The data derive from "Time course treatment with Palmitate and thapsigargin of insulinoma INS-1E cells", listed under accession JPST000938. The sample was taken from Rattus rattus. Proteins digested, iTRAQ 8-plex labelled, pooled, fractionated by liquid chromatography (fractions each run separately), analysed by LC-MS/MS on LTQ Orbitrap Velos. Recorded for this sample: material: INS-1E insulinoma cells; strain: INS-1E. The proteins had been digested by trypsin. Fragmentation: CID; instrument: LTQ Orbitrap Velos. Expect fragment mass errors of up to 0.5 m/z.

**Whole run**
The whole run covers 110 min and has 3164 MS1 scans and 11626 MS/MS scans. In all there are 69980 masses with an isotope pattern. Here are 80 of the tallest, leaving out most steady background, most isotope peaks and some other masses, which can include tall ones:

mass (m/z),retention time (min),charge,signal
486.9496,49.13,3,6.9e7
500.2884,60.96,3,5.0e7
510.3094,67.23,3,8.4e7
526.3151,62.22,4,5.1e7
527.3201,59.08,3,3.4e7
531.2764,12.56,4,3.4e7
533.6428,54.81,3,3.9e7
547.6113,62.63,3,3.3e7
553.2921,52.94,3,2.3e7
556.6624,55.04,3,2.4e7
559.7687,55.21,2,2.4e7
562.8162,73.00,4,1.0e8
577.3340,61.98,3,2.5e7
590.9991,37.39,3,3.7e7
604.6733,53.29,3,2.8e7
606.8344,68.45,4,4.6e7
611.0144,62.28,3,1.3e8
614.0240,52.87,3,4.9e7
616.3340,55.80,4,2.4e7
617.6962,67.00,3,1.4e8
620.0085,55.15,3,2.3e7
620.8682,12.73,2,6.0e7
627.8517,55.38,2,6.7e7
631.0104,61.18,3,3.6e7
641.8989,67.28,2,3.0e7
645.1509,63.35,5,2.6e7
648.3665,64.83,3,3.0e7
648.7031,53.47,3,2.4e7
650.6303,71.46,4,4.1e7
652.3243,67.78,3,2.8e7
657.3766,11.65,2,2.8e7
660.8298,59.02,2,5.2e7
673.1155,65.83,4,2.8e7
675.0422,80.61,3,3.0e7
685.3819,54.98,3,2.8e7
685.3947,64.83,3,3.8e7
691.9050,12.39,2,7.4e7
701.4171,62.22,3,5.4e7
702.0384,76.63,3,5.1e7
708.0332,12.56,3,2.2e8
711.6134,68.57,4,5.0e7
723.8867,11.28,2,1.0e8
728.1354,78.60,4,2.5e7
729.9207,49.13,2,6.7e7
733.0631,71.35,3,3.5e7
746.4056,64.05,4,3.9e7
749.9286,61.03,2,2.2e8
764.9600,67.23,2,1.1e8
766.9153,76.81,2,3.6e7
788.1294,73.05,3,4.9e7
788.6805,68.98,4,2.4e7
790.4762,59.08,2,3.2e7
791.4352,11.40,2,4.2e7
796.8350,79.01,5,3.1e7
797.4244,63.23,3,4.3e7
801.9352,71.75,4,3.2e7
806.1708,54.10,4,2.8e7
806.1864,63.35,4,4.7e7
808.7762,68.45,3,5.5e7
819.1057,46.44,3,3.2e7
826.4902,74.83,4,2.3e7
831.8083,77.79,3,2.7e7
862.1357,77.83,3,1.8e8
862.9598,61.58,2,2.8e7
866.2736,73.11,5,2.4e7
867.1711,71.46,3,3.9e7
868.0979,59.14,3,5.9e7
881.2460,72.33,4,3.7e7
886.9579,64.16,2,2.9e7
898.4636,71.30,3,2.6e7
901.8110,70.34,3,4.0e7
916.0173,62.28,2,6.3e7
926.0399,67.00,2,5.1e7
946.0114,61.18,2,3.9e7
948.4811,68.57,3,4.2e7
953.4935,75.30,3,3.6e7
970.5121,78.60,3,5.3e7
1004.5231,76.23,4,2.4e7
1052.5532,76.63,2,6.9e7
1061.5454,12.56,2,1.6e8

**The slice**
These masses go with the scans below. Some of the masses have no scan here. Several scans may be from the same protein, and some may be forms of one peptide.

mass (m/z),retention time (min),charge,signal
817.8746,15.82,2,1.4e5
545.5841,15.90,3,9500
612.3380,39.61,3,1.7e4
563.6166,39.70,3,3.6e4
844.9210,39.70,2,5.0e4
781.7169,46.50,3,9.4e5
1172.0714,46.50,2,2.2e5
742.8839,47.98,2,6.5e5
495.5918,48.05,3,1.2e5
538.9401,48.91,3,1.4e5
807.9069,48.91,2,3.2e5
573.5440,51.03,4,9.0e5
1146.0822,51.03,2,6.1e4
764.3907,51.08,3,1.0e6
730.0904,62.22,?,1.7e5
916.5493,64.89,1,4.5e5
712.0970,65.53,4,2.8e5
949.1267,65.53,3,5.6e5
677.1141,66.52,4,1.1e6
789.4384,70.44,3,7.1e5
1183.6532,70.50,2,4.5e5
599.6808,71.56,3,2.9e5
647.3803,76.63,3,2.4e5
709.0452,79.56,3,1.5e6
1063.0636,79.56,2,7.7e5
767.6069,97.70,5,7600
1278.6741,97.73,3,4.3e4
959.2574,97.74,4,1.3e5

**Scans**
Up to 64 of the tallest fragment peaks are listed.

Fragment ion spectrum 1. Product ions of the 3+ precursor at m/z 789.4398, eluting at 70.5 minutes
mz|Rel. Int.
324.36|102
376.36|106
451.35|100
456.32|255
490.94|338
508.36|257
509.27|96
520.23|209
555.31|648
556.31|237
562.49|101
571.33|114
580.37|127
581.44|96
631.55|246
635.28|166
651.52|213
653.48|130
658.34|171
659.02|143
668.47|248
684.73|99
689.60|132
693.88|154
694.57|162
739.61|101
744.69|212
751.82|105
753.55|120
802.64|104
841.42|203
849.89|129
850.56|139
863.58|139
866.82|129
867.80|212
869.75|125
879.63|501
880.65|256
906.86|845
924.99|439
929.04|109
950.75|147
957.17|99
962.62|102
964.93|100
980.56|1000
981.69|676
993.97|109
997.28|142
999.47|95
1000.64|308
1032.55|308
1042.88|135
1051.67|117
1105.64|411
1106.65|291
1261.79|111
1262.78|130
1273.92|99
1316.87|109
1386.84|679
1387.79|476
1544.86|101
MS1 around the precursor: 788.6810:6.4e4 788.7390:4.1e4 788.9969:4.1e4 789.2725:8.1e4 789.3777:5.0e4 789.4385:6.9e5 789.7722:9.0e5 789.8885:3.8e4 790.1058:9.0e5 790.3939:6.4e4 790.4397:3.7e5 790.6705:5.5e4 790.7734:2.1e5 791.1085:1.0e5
Fragment assignments: 555.31 (y5); 668.47 (y6); 980.56 (y10); 490.94 (y10(2+)); 1051.67 (y11); 1261.79 (y13); 631.55 (y13(2+)); 744.69 (y15(2+)); 694.57 (b3); 879.63 (b5); 1105.64 (b7); 1386.84 (b10); 693.88 (b10(2+)); 849.89 (b14(2+)); 906.86 (b15(2+)); 556.31 (y5 M+1); 880.65 (b5 M+1); 981.69 (y10 M+1); 1106.65 (b7 M+1); 1387.79 (b10 M+1)
Peptide: (+304.21)-YLLGQPEPLAPGSALPAPDR
Match confidence: 0.99
Lower-ranked matches: none found
Source protein: E3 ubiquitin-protein ligase RNF123 (Rnf123, D3ZXK7, Rattus norvegicus)

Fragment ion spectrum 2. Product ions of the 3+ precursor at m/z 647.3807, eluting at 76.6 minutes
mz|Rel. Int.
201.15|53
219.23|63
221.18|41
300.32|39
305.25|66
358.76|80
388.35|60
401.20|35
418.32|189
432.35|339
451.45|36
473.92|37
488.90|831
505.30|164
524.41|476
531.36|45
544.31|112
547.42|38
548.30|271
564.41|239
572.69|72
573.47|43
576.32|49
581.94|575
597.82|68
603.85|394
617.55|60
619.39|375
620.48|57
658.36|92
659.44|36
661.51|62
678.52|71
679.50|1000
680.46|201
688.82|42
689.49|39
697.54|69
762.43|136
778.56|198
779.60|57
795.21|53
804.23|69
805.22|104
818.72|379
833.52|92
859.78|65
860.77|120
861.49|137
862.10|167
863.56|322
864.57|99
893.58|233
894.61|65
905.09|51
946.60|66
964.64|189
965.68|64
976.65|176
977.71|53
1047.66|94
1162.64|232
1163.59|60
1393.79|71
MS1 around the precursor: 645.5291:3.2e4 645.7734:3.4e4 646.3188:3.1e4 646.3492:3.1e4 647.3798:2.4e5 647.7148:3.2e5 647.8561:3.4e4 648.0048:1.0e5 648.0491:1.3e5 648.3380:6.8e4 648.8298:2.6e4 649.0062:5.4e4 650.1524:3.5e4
Fragment assignments: 564.41 (y2); 679.50 (y3); 778.56 (y4); 893.58 (y5); 964.64 (y6); 505.30 (b2); 619.39 (b3); 863.56 (b5); 432.35 (b5(2+)); 976.65 (b6); 488.90 (b6(2+)); 1047.66 (b7); 524.41 (b7(2+)); 1162.64 (b8); 581.94 (b8(2+)); 905.09 (b11(2+)); 547.42 (y2-NH3); 946.60 (y6-H2O); 473.92 (y6-H2O(2+)); 620.48 (b3 M+1); 680.46 (y3 M+1); 779.60 (y4 M+1); 864.57 (b5 M+1); 894.61 (y5 M+1); 965.68 (y6 M+1); 977.71 (b6 M+1); 1163.59 (b8 M+1)
Peptide: (+304.21)-TVNPFLADVDK(+304.21)L
Match confidence: 0.99
Lower-ranked matches: none found
Source protein: Cytoskeleton-associated protein 5 (Ckap5, A0A8I6ALB1, Rattus norvegicus)

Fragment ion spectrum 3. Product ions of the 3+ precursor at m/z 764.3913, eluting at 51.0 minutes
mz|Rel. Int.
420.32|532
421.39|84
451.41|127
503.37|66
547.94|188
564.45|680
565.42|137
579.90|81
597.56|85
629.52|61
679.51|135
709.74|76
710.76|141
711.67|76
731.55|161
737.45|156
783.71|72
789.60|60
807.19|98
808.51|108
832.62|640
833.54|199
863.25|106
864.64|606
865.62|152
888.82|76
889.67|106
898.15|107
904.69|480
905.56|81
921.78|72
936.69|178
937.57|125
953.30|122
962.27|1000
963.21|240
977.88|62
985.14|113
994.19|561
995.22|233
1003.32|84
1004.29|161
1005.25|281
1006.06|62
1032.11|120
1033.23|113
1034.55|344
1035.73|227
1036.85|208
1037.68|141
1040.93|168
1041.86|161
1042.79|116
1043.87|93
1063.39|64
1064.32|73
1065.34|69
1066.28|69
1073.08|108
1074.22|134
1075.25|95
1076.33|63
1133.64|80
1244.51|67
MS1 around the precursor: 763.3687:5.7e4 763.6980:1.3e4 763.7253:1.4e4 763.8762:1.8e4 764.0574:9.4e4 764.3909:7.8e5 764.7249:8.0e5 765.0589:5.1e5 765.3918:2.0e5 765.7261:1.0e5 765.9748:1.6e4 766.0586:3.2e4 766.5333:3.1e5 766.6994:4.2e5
Fragment assignments: 451.41 (y1); 564.45 (y2); 679.51 (y3); 808.51 (y4); 1034.55 (y6); 1133.64 (y7); 709.74 (y10(2+)); 789.60 (y11(2+)); 863.25 (y12(2+)); 936.69 (y13(2+)); 420.32 (b1); 579.90 (b7(2+)); 629.52 (b8(2+)); 807.19 (b11(2+)); 864.64 (b12(2+)); 421.39 (b1 M+1); 565.42 (y2 M+1); 1035.73 (y6 M+1)
Peptide: (+304.21)-DM(+15.99)FC(+57.02)AGRVPEEDLK(+304.21)
Match confidence: 0.99
Lower-ranked matches: none found
Source protein: T-complex protein 1 subunit eta (Cct7, A0A8I6AR12, Rattus norvegicus)

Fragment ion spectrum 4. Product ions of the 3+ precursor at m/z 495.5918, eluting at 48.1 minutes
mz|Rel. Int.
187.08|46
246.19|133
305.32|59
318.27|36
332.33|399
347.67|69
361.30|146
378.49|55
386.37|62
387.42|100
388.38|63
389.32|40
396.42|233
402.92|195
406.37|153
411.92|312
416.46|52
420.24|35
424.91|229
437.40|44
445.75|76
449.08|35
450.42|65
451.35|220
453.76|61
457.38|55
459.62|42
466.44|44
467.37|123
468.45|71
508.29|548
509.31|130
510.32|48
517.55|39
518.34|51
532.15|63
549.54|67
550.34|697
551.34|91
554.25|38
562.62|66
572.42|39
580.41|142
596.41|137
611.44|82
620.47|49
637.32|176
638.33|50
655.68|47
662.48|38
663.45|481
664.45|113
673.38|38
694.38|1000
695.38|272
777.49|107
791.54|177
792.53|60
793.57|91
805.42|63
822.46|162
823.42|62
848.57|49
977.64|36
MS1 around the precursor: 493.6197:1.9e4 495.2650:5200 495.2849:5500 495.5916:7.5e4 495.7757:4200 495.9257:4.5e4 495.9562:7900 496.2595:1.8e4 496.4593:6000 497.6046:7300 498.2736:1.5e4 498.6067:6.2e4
Fragment assignments: 246.19 (y2); 361.30 (y3); 508.29 (y4); 637.32 (y5); 694.38 (y6); 347.67 (y6(2+)); 822.46 (y7); 411.92 (y7(2+)); 406.37 (b1); 550.34 (b3); 663.45 (b4); 332.33 (b4(2+)); 791.54 (b5); 396.42 (b5(2+)); 848.57 (b6); 424.91 (b6(2+)); 977.64 (b7); 805.42 (y7-NH3); 402.92 (y7-H2O(2+)); 387.42 (b5-H2O(2+)); 611.44 (b9-H2O(2+)); 509.31 (y4 M+1); 551.34 (b3 M+1); 638.33 (y5 M+1); 664.45 (b4 M+1); 695.38 (y6 M+1); 792.53 (b5 M+1); 823.42 (y7 M+1)
Peptide: (+304.21)-TSGLQGEFDAR
Match confidence: 0.99
Lower-ranked matches: none found
Source protein: Endoplasmic reticulum metallopeptidase 1 (Ermp1, Q6UPR8, Rattus norvegicus)

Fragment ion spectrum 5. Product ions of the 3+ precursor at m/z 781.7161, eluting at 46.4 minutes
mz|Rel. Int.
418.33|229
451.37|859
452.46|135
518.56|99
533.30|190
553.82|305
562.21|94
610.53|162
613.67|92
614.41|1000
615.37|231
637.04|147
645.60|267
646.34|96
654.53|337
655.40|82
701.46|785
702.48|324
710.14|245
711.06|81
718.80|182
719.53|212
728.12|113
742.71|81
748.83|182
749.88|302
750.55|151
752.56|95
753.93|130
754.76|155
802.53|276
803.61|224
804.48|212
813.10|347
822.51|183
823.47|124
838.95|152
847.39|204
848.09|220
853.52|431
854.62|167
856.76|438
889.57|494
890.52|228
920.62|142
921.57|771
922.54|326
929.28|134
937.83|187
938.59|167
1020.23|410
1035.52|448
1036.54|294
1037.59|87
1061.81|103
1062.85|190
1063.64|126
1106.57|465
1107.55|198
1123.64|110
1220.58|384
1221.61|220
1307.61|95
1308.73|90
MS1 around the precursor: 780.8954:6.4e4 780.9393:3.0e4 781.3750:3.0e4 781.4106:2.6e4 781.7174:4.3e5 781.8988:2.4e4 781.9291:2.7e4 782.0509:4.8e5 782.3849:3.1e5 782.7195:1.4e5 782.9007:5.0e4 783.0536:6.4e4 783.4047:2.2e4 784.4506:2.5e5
Fragment assignments: 451.37 (y1); 614.41 (y2); 701.46 (y3); 802.53 (y4); 889.57 (y5); 1036.54 (y6); 1123.64 (y7); 562.21 (y7(2+)); 418.33 (b1); 533.30 (b2); 822.51 (b4); 921.57 (b5); 1035.52 (b6); 1106.57 (b7); 553.82 (b7(2+)); 1220.58 (b8); 1307.61 (b9); 654.53 (b9(2+)); 728.12 (b10(2+)); 752.56 (y11-H2O(2+)); 813.10 (b12-H2O(2+)); 452.46 (y1 M+1); 615.37 (y2 M+1); 702.48 (y3 M+1); 823.47 (b4 M+1); 890.52 (y5 M+1); 922.54 (b5 M+1); 1037.59 (y6 M+1); 1107.55 (b7 M+1); 1221.61 (b8 M+1)
Peptide: (+304.21)-LDC(+57.02)EVNANSM(+15.99)STSYK(+304.21)
Match confidence: 0.99
Lower-ranked matches: none found
Source protein: K Homology domain-containing protein (Ankhd1, A0ABK0LAD1, Rattus norvegicus)

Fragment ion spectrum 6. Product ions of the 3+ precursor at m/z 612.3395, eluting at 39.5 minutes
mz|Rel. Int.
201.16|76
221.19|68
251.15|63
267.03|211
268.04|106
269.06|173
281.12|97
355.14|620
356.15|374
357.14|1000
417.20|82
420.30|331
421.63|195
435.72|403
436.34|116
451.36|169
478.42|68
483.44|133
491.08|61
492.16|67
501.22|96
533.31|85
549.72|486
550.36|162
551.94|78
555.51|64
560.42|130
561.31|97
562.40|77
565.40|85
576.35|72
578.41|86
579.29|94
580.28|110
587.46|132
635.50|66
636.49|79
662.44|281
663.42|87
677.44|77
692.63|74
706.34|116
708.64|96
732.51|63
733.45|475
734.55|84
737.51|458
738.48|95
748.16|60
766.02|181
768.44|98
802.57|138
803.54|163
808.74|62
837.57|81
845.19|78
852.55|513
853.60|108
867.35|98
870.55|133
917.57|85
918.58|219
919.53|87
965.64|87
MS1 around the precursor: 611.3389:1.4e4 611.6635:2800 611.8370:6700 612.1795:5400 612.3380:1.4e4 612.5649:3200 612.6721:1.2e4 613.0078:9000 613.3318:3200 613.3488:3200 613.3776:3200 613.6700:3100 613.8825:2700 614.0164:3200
Fragment assignments: 451.36 (y1); 565.40 (y2); 636.49 (y3); 737.51 (y4); 852.55 (y5); 965.64 (y6); 551.94 (y7(2+)); 587.46 (y8(2+)); 708.64 (y10(2+)); 420.30 (b1); 533.31 (b2); 662.44 (b3); 733.45 (b4); 870.55 (b5); 435.72 (b5(2+)); 549.72 (b7(2+)); 578.41 (y8-H2O(2+)); 483.44 (y6(2+) or b6-H2O(2+)); 663.42 (b3 M+1); 734.55 (b4 M+1); 738.48 (y4 M+1); 853.60 (y5 M+1)
Peptide: (+304.21)-DLEAHIDTANK(+304.21)
Match confidence: 0.99
Lower-ranked matches: none found
Source protein: Myosin-9 (Myh9, Q62812, Rattus norvegicus)

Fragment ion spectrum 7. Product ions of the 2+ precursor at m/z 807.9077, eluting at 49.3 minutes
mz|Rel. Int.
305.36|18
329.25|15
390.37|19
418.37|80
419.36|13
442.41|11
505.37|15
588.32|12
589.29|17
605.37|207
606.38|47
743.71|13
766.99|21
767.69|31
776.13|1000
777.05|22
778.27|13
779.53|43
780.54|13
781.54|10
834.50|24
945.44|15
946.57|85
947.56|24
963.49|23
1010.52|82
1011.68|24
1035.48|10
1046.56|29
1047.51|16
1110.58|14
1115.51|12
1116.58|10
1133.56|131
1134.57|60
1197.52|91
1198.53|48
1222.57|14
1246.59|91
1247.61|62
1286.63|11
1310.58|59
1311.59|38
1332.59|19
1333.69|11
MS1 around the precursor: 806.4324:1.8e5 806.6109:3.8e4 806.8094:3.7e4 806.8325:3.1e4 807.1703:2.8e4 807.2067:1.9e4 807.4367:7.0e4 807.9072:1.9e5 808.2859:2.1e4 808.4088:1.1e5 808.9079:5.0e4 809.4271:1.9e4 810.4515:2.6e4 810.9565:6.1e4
Fragment assignments: 329.25 (y3); 605.37 (y5); 834.50 (y7); 963.49 (y8); 1197.52 (y10); 418.37 (b1); 505.37 (b2); 1010.52 (b6); 1286.63 (b8); 946.57 (y8-NH3); 390.37 (a1); 419.36 (b1 M+1); 606.38 (y5 M+1); 947.56 (y8-NH3 M+1); 1011.68 (b6 M+1); 1198.53 (y10 M+1)
Peptide: (+304.21)-ISM(+15.99)ENDYLGPR
Match confidence: 0.99
Lower-ranked matches: none found
Source protein: Junction mediating and regulatory protein, p53 cofactor (Jmy, M0R8J3, Rattus norvegicus)

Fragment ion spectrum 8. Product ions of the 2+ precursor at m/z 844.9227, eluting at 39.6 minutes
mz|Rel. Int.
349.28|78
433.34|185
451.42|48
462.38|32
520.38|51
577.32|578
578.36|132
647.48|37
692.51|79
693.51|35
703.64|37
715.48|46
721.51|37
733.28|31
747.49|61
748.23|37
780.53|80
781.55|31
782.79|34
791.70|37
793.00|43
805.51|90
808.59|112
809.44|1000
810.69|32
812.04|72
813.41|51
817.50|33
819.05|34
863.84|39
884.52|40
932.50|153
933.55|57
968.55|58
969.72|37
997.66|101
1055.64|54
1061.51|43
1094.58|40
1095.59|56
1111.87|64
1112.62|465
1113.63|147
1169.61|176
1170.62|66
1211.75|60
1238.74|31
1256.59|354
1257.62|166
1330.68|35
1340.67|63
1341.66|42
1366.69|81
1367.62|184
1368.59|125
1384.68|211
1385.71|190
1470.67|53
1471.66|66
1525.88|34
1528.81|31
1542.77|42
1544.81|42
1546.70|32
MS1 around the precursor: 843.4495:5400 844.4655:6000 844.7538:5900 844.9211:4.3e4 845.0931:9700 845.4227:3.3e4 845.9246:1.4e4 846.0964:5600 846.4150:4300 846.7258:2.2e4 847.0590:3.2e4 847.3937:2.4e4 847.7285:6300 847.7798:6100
Fragment assignments: 349.28 (y3); 577.32 (y5); 692.51 (y6); 805.51 (y7); 968.55 (y8); 1055.64 (y9); 1112.62 (y10); 1169.61 (y11); 1256.59 (y12); 433.34 (b1); 520.38 (b2); 721.51 (b5); 884.52 (b6); 997.66 (b7); 1211.75 (b9); 1340.67 (b10); 578.36 (y5 M+1); 969.72 (y8 M+1); 1113.63 (y10 M+1); 1170.62 (y11 M+1); 1257.62 (y12 M+1); 1341.66 (b10 M+1)
Peptide: (+304.21)-QSGGSYLDVESSR
Match confidence: 0.99
Lower-ranked matches: none found
Source protein: Small nuclear ribonucleoprotein U11/U12 subunit 48 (Snrnp48, A0A8I6A3E2, Rattus norvegicus)

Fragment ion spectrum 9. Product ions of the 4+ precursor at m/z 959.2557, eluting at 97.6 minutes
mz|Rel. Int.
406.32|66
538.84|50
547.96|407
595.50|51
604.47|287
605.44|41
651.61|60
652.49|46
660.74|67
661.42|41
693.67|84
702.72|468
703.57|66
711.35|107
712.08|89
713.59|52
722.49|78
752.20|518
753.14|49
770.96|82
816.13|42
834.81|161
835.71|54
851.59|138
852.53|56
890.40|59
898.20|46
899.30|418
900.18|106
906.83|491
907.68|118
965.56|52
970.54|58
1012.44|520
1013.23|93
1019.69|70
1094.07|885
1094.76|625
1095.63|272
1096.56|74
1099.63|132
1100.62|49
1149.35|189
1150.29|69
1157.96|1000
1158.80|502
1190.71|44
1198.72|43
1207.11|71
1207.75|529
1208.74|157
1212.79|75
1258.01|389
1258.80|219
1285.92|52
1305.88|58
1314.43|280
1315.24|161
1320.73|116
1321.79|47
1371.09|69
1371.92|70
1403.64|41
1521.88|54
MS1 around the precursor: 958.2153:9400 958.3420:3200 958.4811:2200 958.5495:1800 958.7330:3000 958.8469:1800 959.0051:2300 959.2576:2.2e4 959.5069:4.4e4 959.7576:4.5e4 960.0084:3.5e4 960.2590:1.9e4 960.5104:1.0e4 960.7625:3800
Fragment assignments: 713.59 (y6); 970.54 (y8); 1099.63 (y9); 1212.79 (y10); 834.81 (y14(2+)); 899.30 (y15(2+)); 1012.44 (y17(2+)); 1094.07 (y18(2+)); 1157.96 (y19(2+)); 1258.01 (y21(2+)); 1314.43 (y22(2+)); 1371.09 (y23(2+)); 406.32 (b1); 651.61 (b4); 722.49 (b5); 851.59 (b6); 965.56 (b7); 1094.76 (b8); 547.96 (b8(2+)); 1207.75 (b9); 604.47 (b9(2+)); 1320.73 (b10); 906.83 (b14(2+)); 1019.69 (b16(2+)); 1521.88 (y13-H2O); 1190.71 (b9-NH3); 852.53 (b6 M+1); 1095.63 (b8 M+1); 1100.62 (y9 M+1); 1208.74 (b9 M+1); 1321.79 (b10 M+1)
Peptide: (+304.21)-TTGSAENEILTVQYLLEQITLIEEQSNSLHR
Match confidence: 0.99
Lower-ranked matches: none found
Source protein: Endoplasmic reticulum metallopeptidase 1 (Ermp1, Q6UPR8, Rattus norvegicus)

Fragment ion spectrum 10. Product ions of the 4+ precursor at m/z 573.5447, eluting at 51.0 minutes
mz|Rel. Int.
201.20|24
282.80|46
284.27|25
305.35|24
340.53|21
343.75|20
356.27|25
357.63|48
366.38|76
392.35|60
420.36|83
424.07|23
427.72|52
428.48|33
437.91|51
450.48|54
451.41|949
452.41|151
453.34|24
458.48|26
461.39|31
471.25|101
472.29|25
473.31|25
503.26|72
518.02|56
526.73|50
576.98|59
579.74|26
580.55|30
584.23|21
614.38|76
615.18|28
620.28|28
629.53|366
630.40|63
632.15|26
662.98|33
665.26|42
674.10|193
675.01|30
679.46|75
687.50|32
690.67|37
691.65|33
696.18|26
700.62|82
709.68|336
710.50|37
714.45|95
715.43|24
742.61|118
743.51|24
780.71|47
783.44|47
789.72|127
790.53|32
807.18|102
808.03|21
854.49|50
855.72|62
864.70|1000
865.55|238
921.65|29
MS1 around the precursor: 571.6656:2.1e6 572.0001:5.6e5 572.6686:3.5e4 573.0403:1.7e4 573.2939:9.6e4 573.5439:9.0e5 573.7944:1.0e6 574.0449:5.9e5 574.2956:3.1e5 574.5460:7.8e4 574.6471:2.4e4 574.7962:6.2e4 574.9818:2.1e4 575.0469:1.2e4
Same neutral mass as scan 3, in a different charge state and at about the same time. The peaks in common include scan 3's b1, b8(2+), b11(2+), b12(2+), y1, y3, y10(2+) and y11(2+).
Fragment assignments: 451.41 (y1); 679.46 (y3); 674.10 (y9(2+)); 709.68 (y10(2+)); 789.72 (y11(2+)); 420.36 (b1); 714.45 (b3); 629.53 (b8(2+)); 742.61 (b10(2+)); 807.18 (b11(2+)); 864.70 (b12(2+)); 700.62 (y10-H2O(2+)); 392.35 (a1); 452.41 (y1 M+1); 715.43 (b3 M+1)
Peptide: (+304.21)-DM(+15.99)FC(+57.02)AGRVPEEDLK(+304.21)
Match confidence: 0.99
Lower-ranked matches: none found
Source protein: T-complex protein 1 subunit eta (Cct7, A0A8I6AR12, Rattus norvegicus)

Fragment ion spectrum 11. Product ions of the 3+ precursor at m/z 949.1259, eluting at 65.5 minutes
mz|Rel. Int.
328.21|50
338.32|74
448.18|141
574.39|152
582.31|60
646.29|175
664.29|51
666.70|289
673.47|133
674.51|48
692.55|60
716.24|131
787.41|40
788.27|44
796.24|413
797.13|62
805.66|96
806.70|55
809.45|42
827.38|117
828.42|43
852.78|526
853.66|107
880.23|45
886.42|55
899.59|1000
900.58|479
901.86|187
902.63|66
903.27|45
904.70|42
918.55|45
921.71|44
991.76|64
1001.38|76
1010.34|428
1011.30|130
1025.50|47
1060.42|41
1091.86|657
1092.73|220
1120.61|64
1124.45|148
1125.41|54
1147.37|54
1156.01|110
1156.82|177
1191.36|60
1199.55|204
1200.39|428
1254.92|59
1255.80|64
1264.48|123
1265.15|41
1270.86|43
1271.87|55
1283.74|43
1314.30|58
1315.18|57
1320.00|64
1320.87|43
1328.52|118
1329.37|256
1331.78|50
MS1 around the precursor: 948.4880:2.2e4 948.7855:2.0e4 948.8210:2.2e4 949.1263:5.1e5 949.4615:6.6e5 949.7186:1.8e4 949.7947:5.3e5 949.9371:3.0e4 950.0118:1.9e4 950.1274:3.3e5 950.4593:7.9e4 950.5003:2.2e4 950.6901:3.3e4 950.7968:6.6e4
Fragment assignments: 338.32 (y2); 574.39 (y4); 673.47 (y5); 899.59 (y7); 1331.78 (y8); 666.70 (y8(2+)); 716.24 (y9(2+)); 796.24 (y10(2+)); 852.78 (y11(2+)); 901.86 (y12(2+)); 1010.34 (y14(2+)); 1091.86 (y15(2+)); 1156.01 (y16(2+)); 1199.55 (y17(2+)); 1264.48 (y18(2+)); 1328.52 (y19(2+)); 448.18 (b3); 664.29 (b5); 827.38 (b6); 1254.92 (b18(2+)); 646.29 (b5-H2O); 1025.50 (b8-H2O); 1124.45 (b9-H2O); 674.51 (y5 M+1); 828.42 (b6 M+1); 900.58 (y7 M+1); 1125.41 (b9-H2O M+1)
Peptide: (+42.01)-M(+15.99)EESEYESVLC(+57.02)VK(+304.21)PEVHVYR
Match confidence: 0.99
Lower-ranked matches: none found
Source protein: Adaptin ear-binding coat-associated protein 2 (Necap2, Q6P756, Rattus norvegicus)

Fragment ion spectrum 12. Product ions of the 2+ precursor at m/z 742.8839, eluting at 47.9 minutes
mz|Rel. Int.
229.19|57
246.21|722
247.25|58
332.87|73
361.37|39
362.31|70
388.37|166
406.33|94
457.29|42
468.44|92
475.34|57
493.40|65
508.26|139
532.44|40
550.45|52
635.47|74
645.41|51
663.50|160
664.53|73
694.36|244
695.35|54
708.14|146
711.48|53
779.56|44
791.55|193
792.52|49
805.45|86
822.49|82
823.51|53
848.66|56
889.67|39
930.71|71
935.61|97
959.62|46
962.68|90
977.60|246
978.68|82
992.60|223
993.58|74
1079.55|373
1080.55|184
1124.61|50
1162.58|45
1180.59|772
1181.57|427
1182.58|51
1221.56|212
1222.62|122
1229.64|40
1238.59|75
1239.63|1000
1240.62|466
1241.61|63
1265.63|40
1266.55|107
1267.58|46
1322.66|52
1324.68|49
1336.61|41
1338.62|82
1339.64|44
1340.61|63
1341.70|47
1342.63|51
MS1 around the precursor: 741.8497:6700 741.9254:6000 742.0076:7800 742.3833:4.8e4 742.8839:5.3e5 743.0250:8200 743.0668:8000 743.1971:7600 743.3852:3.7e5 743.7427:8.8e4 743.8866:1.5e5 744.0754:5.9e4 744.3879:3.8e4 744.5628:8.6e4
Same neutral mass as scan 4, at another charge and at about the same time. The peaks in common include scan 4's b5, b6, b7, y2, y3, y4, y6 and y7.
Fragment assignments: 246.21 (y2); 361.37 (y3); 508.26 (y4); 694.36 (y6); 822.49 (y7); 935.61 (y8); 468.44 (y8(2+)); 992.60 (y9); 1079.55 (y10); 406.33 (b1); 493.40 (b2); 550.45 (b3); 663.50 (b4); 791.55 (b5); 848.66 (b6); 977.60 (b7); 1124.61 (b8); 1239.63 (b9); 229.19 (y2-NH3); 805.45 (y7-NH3); 475.34 (b2-H2O); 532.44 (b3-H2O); 645.41 (b4-H2O); 959.62 (b7-H2O); 1221.56 (b9-H2O); 635.47 (a4); 664.53 (b4 M+1); 695.35 (y6 M+1); 792.52 (b5 M+1); 823.51 (y7 M+1); 978.68 (b7 M+1); 993.58 (y9 M+1); 1080.55 (y10 M+1); 1240.62 (b9 M+1)
Peptide: (+304.21)-TSGLQGEFDAR
Match confidence: 0.99
Lower-ranked matches: none found
Source protein: Endoplasmic reticulum metallopeptidase 1 (Ermp1, Q6UPR8, Rattus norvegicus)

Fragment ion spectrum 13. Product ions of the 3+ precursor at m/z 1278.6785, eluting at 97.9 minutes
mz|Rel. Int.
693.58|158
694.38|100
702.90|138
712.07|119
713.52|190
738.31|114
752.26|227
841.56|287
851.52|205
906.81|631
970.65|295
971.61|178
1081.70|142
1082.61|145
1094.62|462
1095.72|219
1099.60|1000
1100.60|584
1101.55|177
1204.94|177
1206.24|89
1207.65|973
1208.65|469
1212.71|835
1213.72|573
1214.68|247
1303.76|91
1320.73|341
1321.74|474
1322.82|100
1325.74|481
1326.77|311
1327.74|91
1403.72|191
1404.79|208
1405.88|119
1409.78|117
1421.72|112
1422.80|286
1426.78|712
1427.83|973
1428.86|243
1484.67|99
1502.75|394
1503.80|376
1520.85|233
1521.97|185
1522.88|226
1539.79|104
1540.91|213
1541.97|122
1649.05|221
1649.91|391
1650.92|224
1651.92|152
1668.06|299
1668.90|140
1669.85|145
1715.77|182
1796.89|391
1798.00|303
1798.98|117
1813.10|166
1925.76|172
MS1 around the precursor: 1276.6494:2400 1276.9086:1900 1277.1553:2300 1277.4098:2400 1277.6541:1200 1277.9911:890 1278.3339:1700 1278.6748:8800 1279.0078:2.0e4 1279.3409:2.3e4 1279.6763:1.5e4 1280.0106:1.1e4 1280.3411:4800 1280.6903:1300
The same neutral mass as scan 9, in a different charge state and at about the same time. Recurring here: scan 9's b6, b8, b9, b10, y6, y8, y9 and y10.
Fragment assignments: 713.52 (y6); 841.56 (y7); 970.65 (y8); 1099.60 (y9); 1212.71 (y10); 1325.74 (y11); 1426.78 (y12); 1539.79 (y13); 1668.06 (y14); 1796.89 (y15); 851.52 (b6); 1094.62 (b8); 1207.65 (b9); 1320.73 (b10); 1421.72 (b11); 1520.85 (b12); 1649.05 (b13); 1204.94 (b19(2+)); 1082.61 (y9-NH3); 1409.78 (y12-NH3); 1522.88 (y13-NH3); 1649.91 (y14-H2O); 1303.76 (b10-NH3); 1403.72 (b11-H2O); 1404.79 (b11-NH3); 971.61 (y8 M+1); 1095.72 (b8 M+1); 1100.60 (y9 M+1); 1208.65 (b9 M+1); 1213.72 (y10 M+1); 1326.77 (y11 M+1); 1405.88 (b11-NH3 M+1); 1521.97 (b12 M+1); 1668.90 (y14 M+1); 1798.00 (y15 M+1)
Peptide: (+304.21)-TTGSAENEILTVQYLLEQITLIEEQSNSLHR
Match confidence: 0.90
Lower-ranked matches: none found
Source protein: Endoplasmic reticulum metallopeptidase 1 (Ermp1, Q6UPR8, Rattus norvegicus)

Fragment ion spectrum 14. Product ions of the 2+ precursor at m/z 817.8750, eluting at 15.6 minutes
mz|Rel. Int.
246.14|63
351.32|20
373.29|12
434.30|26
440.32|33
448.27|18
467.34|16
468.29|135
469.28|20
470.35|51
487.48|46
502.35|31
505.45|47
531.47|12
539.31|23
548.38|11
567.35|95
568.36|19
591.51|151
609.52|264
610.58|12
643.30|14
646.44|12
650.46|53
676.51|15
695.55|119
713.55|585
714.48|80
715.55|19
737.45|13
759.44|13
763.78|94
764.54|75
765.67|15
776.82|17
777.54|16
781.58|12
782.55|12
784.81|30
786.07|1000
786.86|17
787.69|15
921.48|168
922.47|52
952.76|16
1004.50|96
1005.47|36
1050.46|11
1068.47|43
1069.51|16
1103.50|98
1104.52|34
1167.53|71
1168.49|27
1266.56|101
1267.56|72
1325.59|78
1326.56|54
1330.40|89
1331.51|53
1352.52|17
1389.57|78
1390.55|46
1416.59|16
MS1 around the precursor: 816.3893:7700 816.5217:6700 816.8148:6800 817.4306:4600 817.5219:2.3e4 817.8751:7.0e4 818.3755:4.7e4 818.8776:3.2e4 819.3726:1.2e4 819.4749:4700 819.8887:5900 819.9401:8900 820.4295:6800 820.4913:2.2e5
Fragment assignments: 246.14 (y2); 448.27 (y4); 921.48 (y8); 1068.47 (y9); 1167.53 (y10); 468.29 (b1); 567.35 (b2); 1389.57 (b9); 440.32 (a1); 539.31 (a2); 469.28 (b1 M+1); 568.36 (b2 M+1); 922.47 (y8 M+1); 1069.51 (y9 M+1); 1168.49 (y10 M+1); 1390.55 (b9 M+1)
Peptide: (+304.21)-YVM(+15.99)PSC(+57.02)ESDAR
Match confidence: 0.90
Lower-ranked matches: none found
Source protein: SPARC-related modular calcium binding protein 1 (Smoc1, Q6IE50, Rattus norvegicus)

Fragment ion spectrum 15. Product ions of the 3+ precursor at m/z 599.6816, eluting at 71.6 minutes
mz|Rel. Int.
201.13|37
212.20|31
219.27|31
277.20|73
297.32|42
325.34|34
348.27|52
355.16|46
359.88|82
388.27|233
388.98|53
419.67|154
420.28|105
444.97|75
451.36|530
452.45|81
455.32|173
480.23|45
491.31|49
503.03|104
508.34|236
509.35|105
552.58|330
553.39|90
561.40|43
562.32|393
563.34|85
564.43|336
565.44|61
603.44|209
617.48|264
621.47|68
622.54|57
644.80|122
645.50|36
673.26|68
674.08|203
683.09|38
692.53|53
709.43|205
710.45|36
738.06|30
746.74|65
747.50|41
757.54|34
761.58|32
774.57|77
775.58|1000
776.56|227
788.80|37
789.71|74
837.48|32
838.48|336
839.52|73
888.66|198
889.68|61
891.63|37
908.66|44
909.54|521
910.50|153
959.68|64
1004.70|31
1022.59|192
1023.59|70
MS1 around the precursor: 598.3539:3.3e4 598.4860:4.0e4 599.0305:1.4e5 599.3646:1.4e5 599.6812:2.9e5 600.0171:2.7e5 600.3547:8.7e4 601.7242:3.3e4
Fragment assignments: 451.36 (y1); 564.43 (y2); 359.88 (y4(2+)); 775.58 (y5); 388.27 (y5(2+)); 888.66 (y6); 444.97 (y6(2+)); 959.68 (y7); 420.28 (b1); 491.31 (b2); 562.32 (b3); 709.43 (b4); 838.48 (b5); 909.54 (b6); 455.32 (b6(2+)); 1022.59 (b7); 674.08 (b11(2+)); 757.54 (y5-H2O); 503.03 (b7-H2O(2+)); 617.48 (b10(2+) or y3-H2O); 452.45 (y1 M+1); 563.34 (b3 M+1); 565.44 (y2 M+1); 710.45 (b4 M+1); 776.56 (y5 M+1); 839.52 (b5 M+1); 889.68 (y6 M+1); 910.50 (b6 M+1); 1023.59 (b7 M+1)
Peptide: (+304.21)-DAAFEALGT(-18.01)ALK(+304.21)
Match confidence: 0.80
Lower-ranked matches: none found
Source protein: Cytoskeleton-associated protein 5 (Ckap5, A0A8I6ALB1, Rattus norvegicus), if the peptide is right

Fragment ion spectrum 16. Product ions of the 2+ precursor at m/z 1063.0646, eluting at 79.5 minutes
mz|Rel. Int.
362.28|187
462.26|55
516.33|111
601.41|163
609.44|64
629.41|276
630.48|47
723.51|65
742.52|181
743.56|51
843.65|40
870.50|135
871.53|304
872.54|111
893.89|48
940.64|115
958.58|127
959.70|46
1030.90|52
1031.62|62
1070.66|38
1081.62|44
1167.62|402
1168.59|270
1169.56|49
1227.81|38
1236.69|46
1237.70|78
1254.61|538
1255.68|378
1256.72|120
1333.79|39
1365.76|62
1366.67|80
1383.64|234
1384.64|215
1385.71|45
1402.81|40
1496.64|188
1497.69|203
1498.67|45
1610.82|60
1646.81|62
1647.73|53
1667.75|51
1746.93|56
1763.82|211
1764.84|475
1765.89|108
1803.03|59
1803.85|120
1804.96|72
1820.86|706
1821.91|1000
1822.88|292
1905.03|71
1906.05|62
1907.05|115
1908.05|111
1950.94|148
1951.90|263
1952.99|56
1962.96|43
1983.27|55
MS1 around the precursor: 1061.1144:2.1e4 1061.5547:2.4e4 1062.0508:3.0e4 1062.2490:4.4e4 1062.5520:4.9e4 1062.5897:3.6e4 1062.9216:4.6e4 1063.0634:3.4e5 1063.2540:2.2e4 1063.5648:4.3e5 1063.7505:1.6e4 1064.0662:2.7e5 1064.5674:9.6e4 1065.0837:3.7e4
Fragment assignments: 462.26 (y4); 609.44 (y5); 723.51 (y6); 870.50 (y7); 1070.66 (y9); 1167.62 (y10); 1254.61 (y11); 1383.64 (y12); 1496.64 (y13); 1763.82 (y16); 362.28 (b1); 516.33 (b3); 629.41 (b4); 742.52 (b5); 871.53 (b6); 958.58 (b7); 1402.81 (b11); 1764.84 (b14); 1950.94 (b16); 1236.69 (y11-H2O); 1365.76 (y12-H2O); 1366.67 (y12-NH3); 940.64 (b7-H2O); 1237.70 (b10-H2O); 1646.81 (b13-NH3); 601.41 (a4); 843.65 (a6); 1227.81 (a10); 630.48 (b4 M+1); 743.56 (b5 M+1); 872.54 (b6 M+1); 959.70 (b7 M+1); 1168.59 (y10 M+1); 1384.64 (y12 M+1); 1497.69 (y13 M+1); 1647.73 (b13-NH3 M+1); 1765.89 (b14 M+1)
Peptide: (+304.21)-GPGLLESPSIFNFTADR
Match confidence: 0.99
Lower-ranked matches: none found
Source protein: La ribonucleoprotein 4B (Larp4b, A0A0G2K4I2, Rattus norvegicus)

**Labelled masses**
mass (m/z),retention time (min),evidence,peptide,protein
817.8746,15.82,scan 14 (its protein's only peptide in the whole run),(+304.21)-YVM(+15.99)PSC(+57.02)ESDAR,Smoc1 (rests on one peptide)
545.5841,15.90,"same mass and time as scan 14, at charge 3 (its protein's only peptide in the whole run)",(+304.21)-YVM(+15.99)PSC(+57.02)ESDAR,Smoc1 (rests on one peptide)
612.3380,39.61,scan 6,(+304.21)-DLEAHIDTANK(+304.21),Myh9
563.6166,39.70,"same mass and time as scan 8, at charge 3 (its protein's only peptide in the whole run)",(+304.21)-QSGGSYLDVESSR,Snrnp48 (rests on one peptide)
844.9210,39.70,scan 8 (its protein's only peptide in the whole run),(+304.21)-QSGGSYLDVESSR,Snrnp48 (rests on one peptide)
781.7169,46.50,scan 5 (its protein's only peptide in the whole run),(+304.21)-LDC(+57.02)EVNANSM(+15.99)STSYK(+304.21),Ankhd1 (rests on one peptide)
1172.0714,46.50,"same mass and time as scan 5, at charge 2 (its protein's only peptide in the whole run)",(+304.21)-LDC(+57.02)EVNANSM(+15.99)STSYK(+304.21),Ankhd1 (rests on one peptide)
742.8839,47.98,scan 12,(+304.21)-TSGLQGEFDAR,Ermp1
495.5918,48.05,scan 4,(+304.21)-TSGLQGEFDAR,Ermp1
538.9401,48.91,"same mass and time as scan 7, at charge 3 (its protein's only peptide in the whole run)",(+304.21)-ISM(+15.99)ENDYLGPR,Jmy (rests on one peptide)
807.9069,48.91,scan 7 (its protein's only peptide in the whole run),(+304.21)-ISM(+15.99)ENDYLGPR,Jmy (rests on one peptide)
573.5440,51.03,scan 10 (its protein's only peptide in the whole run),(+304.21)-DM(+15.99)FC(+57.02)AGRVPEEDLK(+304.21),Cct7 (rests on one peptide)
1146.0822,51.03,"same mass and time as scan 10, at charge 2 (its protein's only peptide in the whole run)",(+304.21)-DM(+15.99)FC(+57.02)AGRVPEEDLK(+304.21),Cct7 (rests on one peptide)
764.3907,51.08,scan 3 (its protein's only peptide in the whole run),(+304.21)-DM(+15.99)FC(+57.02)AGRVPEEDLK(+304.21),Cct7 (rests on one peptide)
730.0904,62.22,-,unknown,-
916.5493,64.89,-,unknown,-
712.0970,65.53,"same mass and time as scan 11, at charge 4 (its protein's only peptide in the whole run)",(+42.01)-M(+15.99)EESEYESVLC(+57.02)VK(+304.21)PEVHVYR,Necap2 (rests on one peptide)
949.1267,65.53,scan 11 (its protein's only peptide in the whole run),(+42.01)-M(+15.99)EESEYESVLC(+57.02)VK(+304.21)PEVHVYR,Necap2 (rests on one peptide)
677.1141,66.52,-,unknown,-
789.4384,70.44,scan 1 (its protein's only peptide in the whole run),(+304.21)-YLLGQPEPLAPGSALPAPDR,Rnf123 (rests on one peptide)
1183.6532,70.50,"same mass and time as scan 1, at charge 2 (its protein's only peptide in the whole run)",(+304.21)-YLLGQPEPLAPGSALPAPDR,Rnf123 (rests on one peptide)
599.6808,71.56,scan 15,(+304.21)-DAAFEALGT(-18.01)ALK(+304.21) (uncertain),"Ckap5, if the peptide is right"
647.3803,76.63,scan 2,(+304.21)-TVNPFLADVDK(+304.21)L,Ckap5
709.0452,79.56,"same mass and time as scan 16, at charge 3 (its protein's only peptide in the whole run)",(+304.21)-GPGLLESPSIFNFTADR,Larp4b (rests on one peptide)
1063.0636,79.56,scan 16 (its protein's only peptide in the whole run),(+304.21)-GPGLLESPSIFNFTADR,Larp4b (rests on one peptide)
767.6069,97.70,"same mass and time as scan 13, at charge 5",(+304.21)-TTGSAENEILTVQYLLEQITLIEEQSNSLHR,Ermp1
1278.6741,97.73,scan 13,(+304.21)-TTGSAENEILTVQYLLEQITLIEEQSNSLHR,Ermp1
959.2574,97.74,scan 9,(+304.21)-TTGSAENEILTVQYLLEQITLIEEQSNSLHR,Ermp1

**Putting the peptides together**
- Scans 4, 9, 12 and 13: 2 peptides of Endoplasmic reticulum metallopeptidase 1 (Ermp1, Q6UPR8, Rattus norvegicus). These scans cover residues 94-104 and 120-150 of its 898 residues.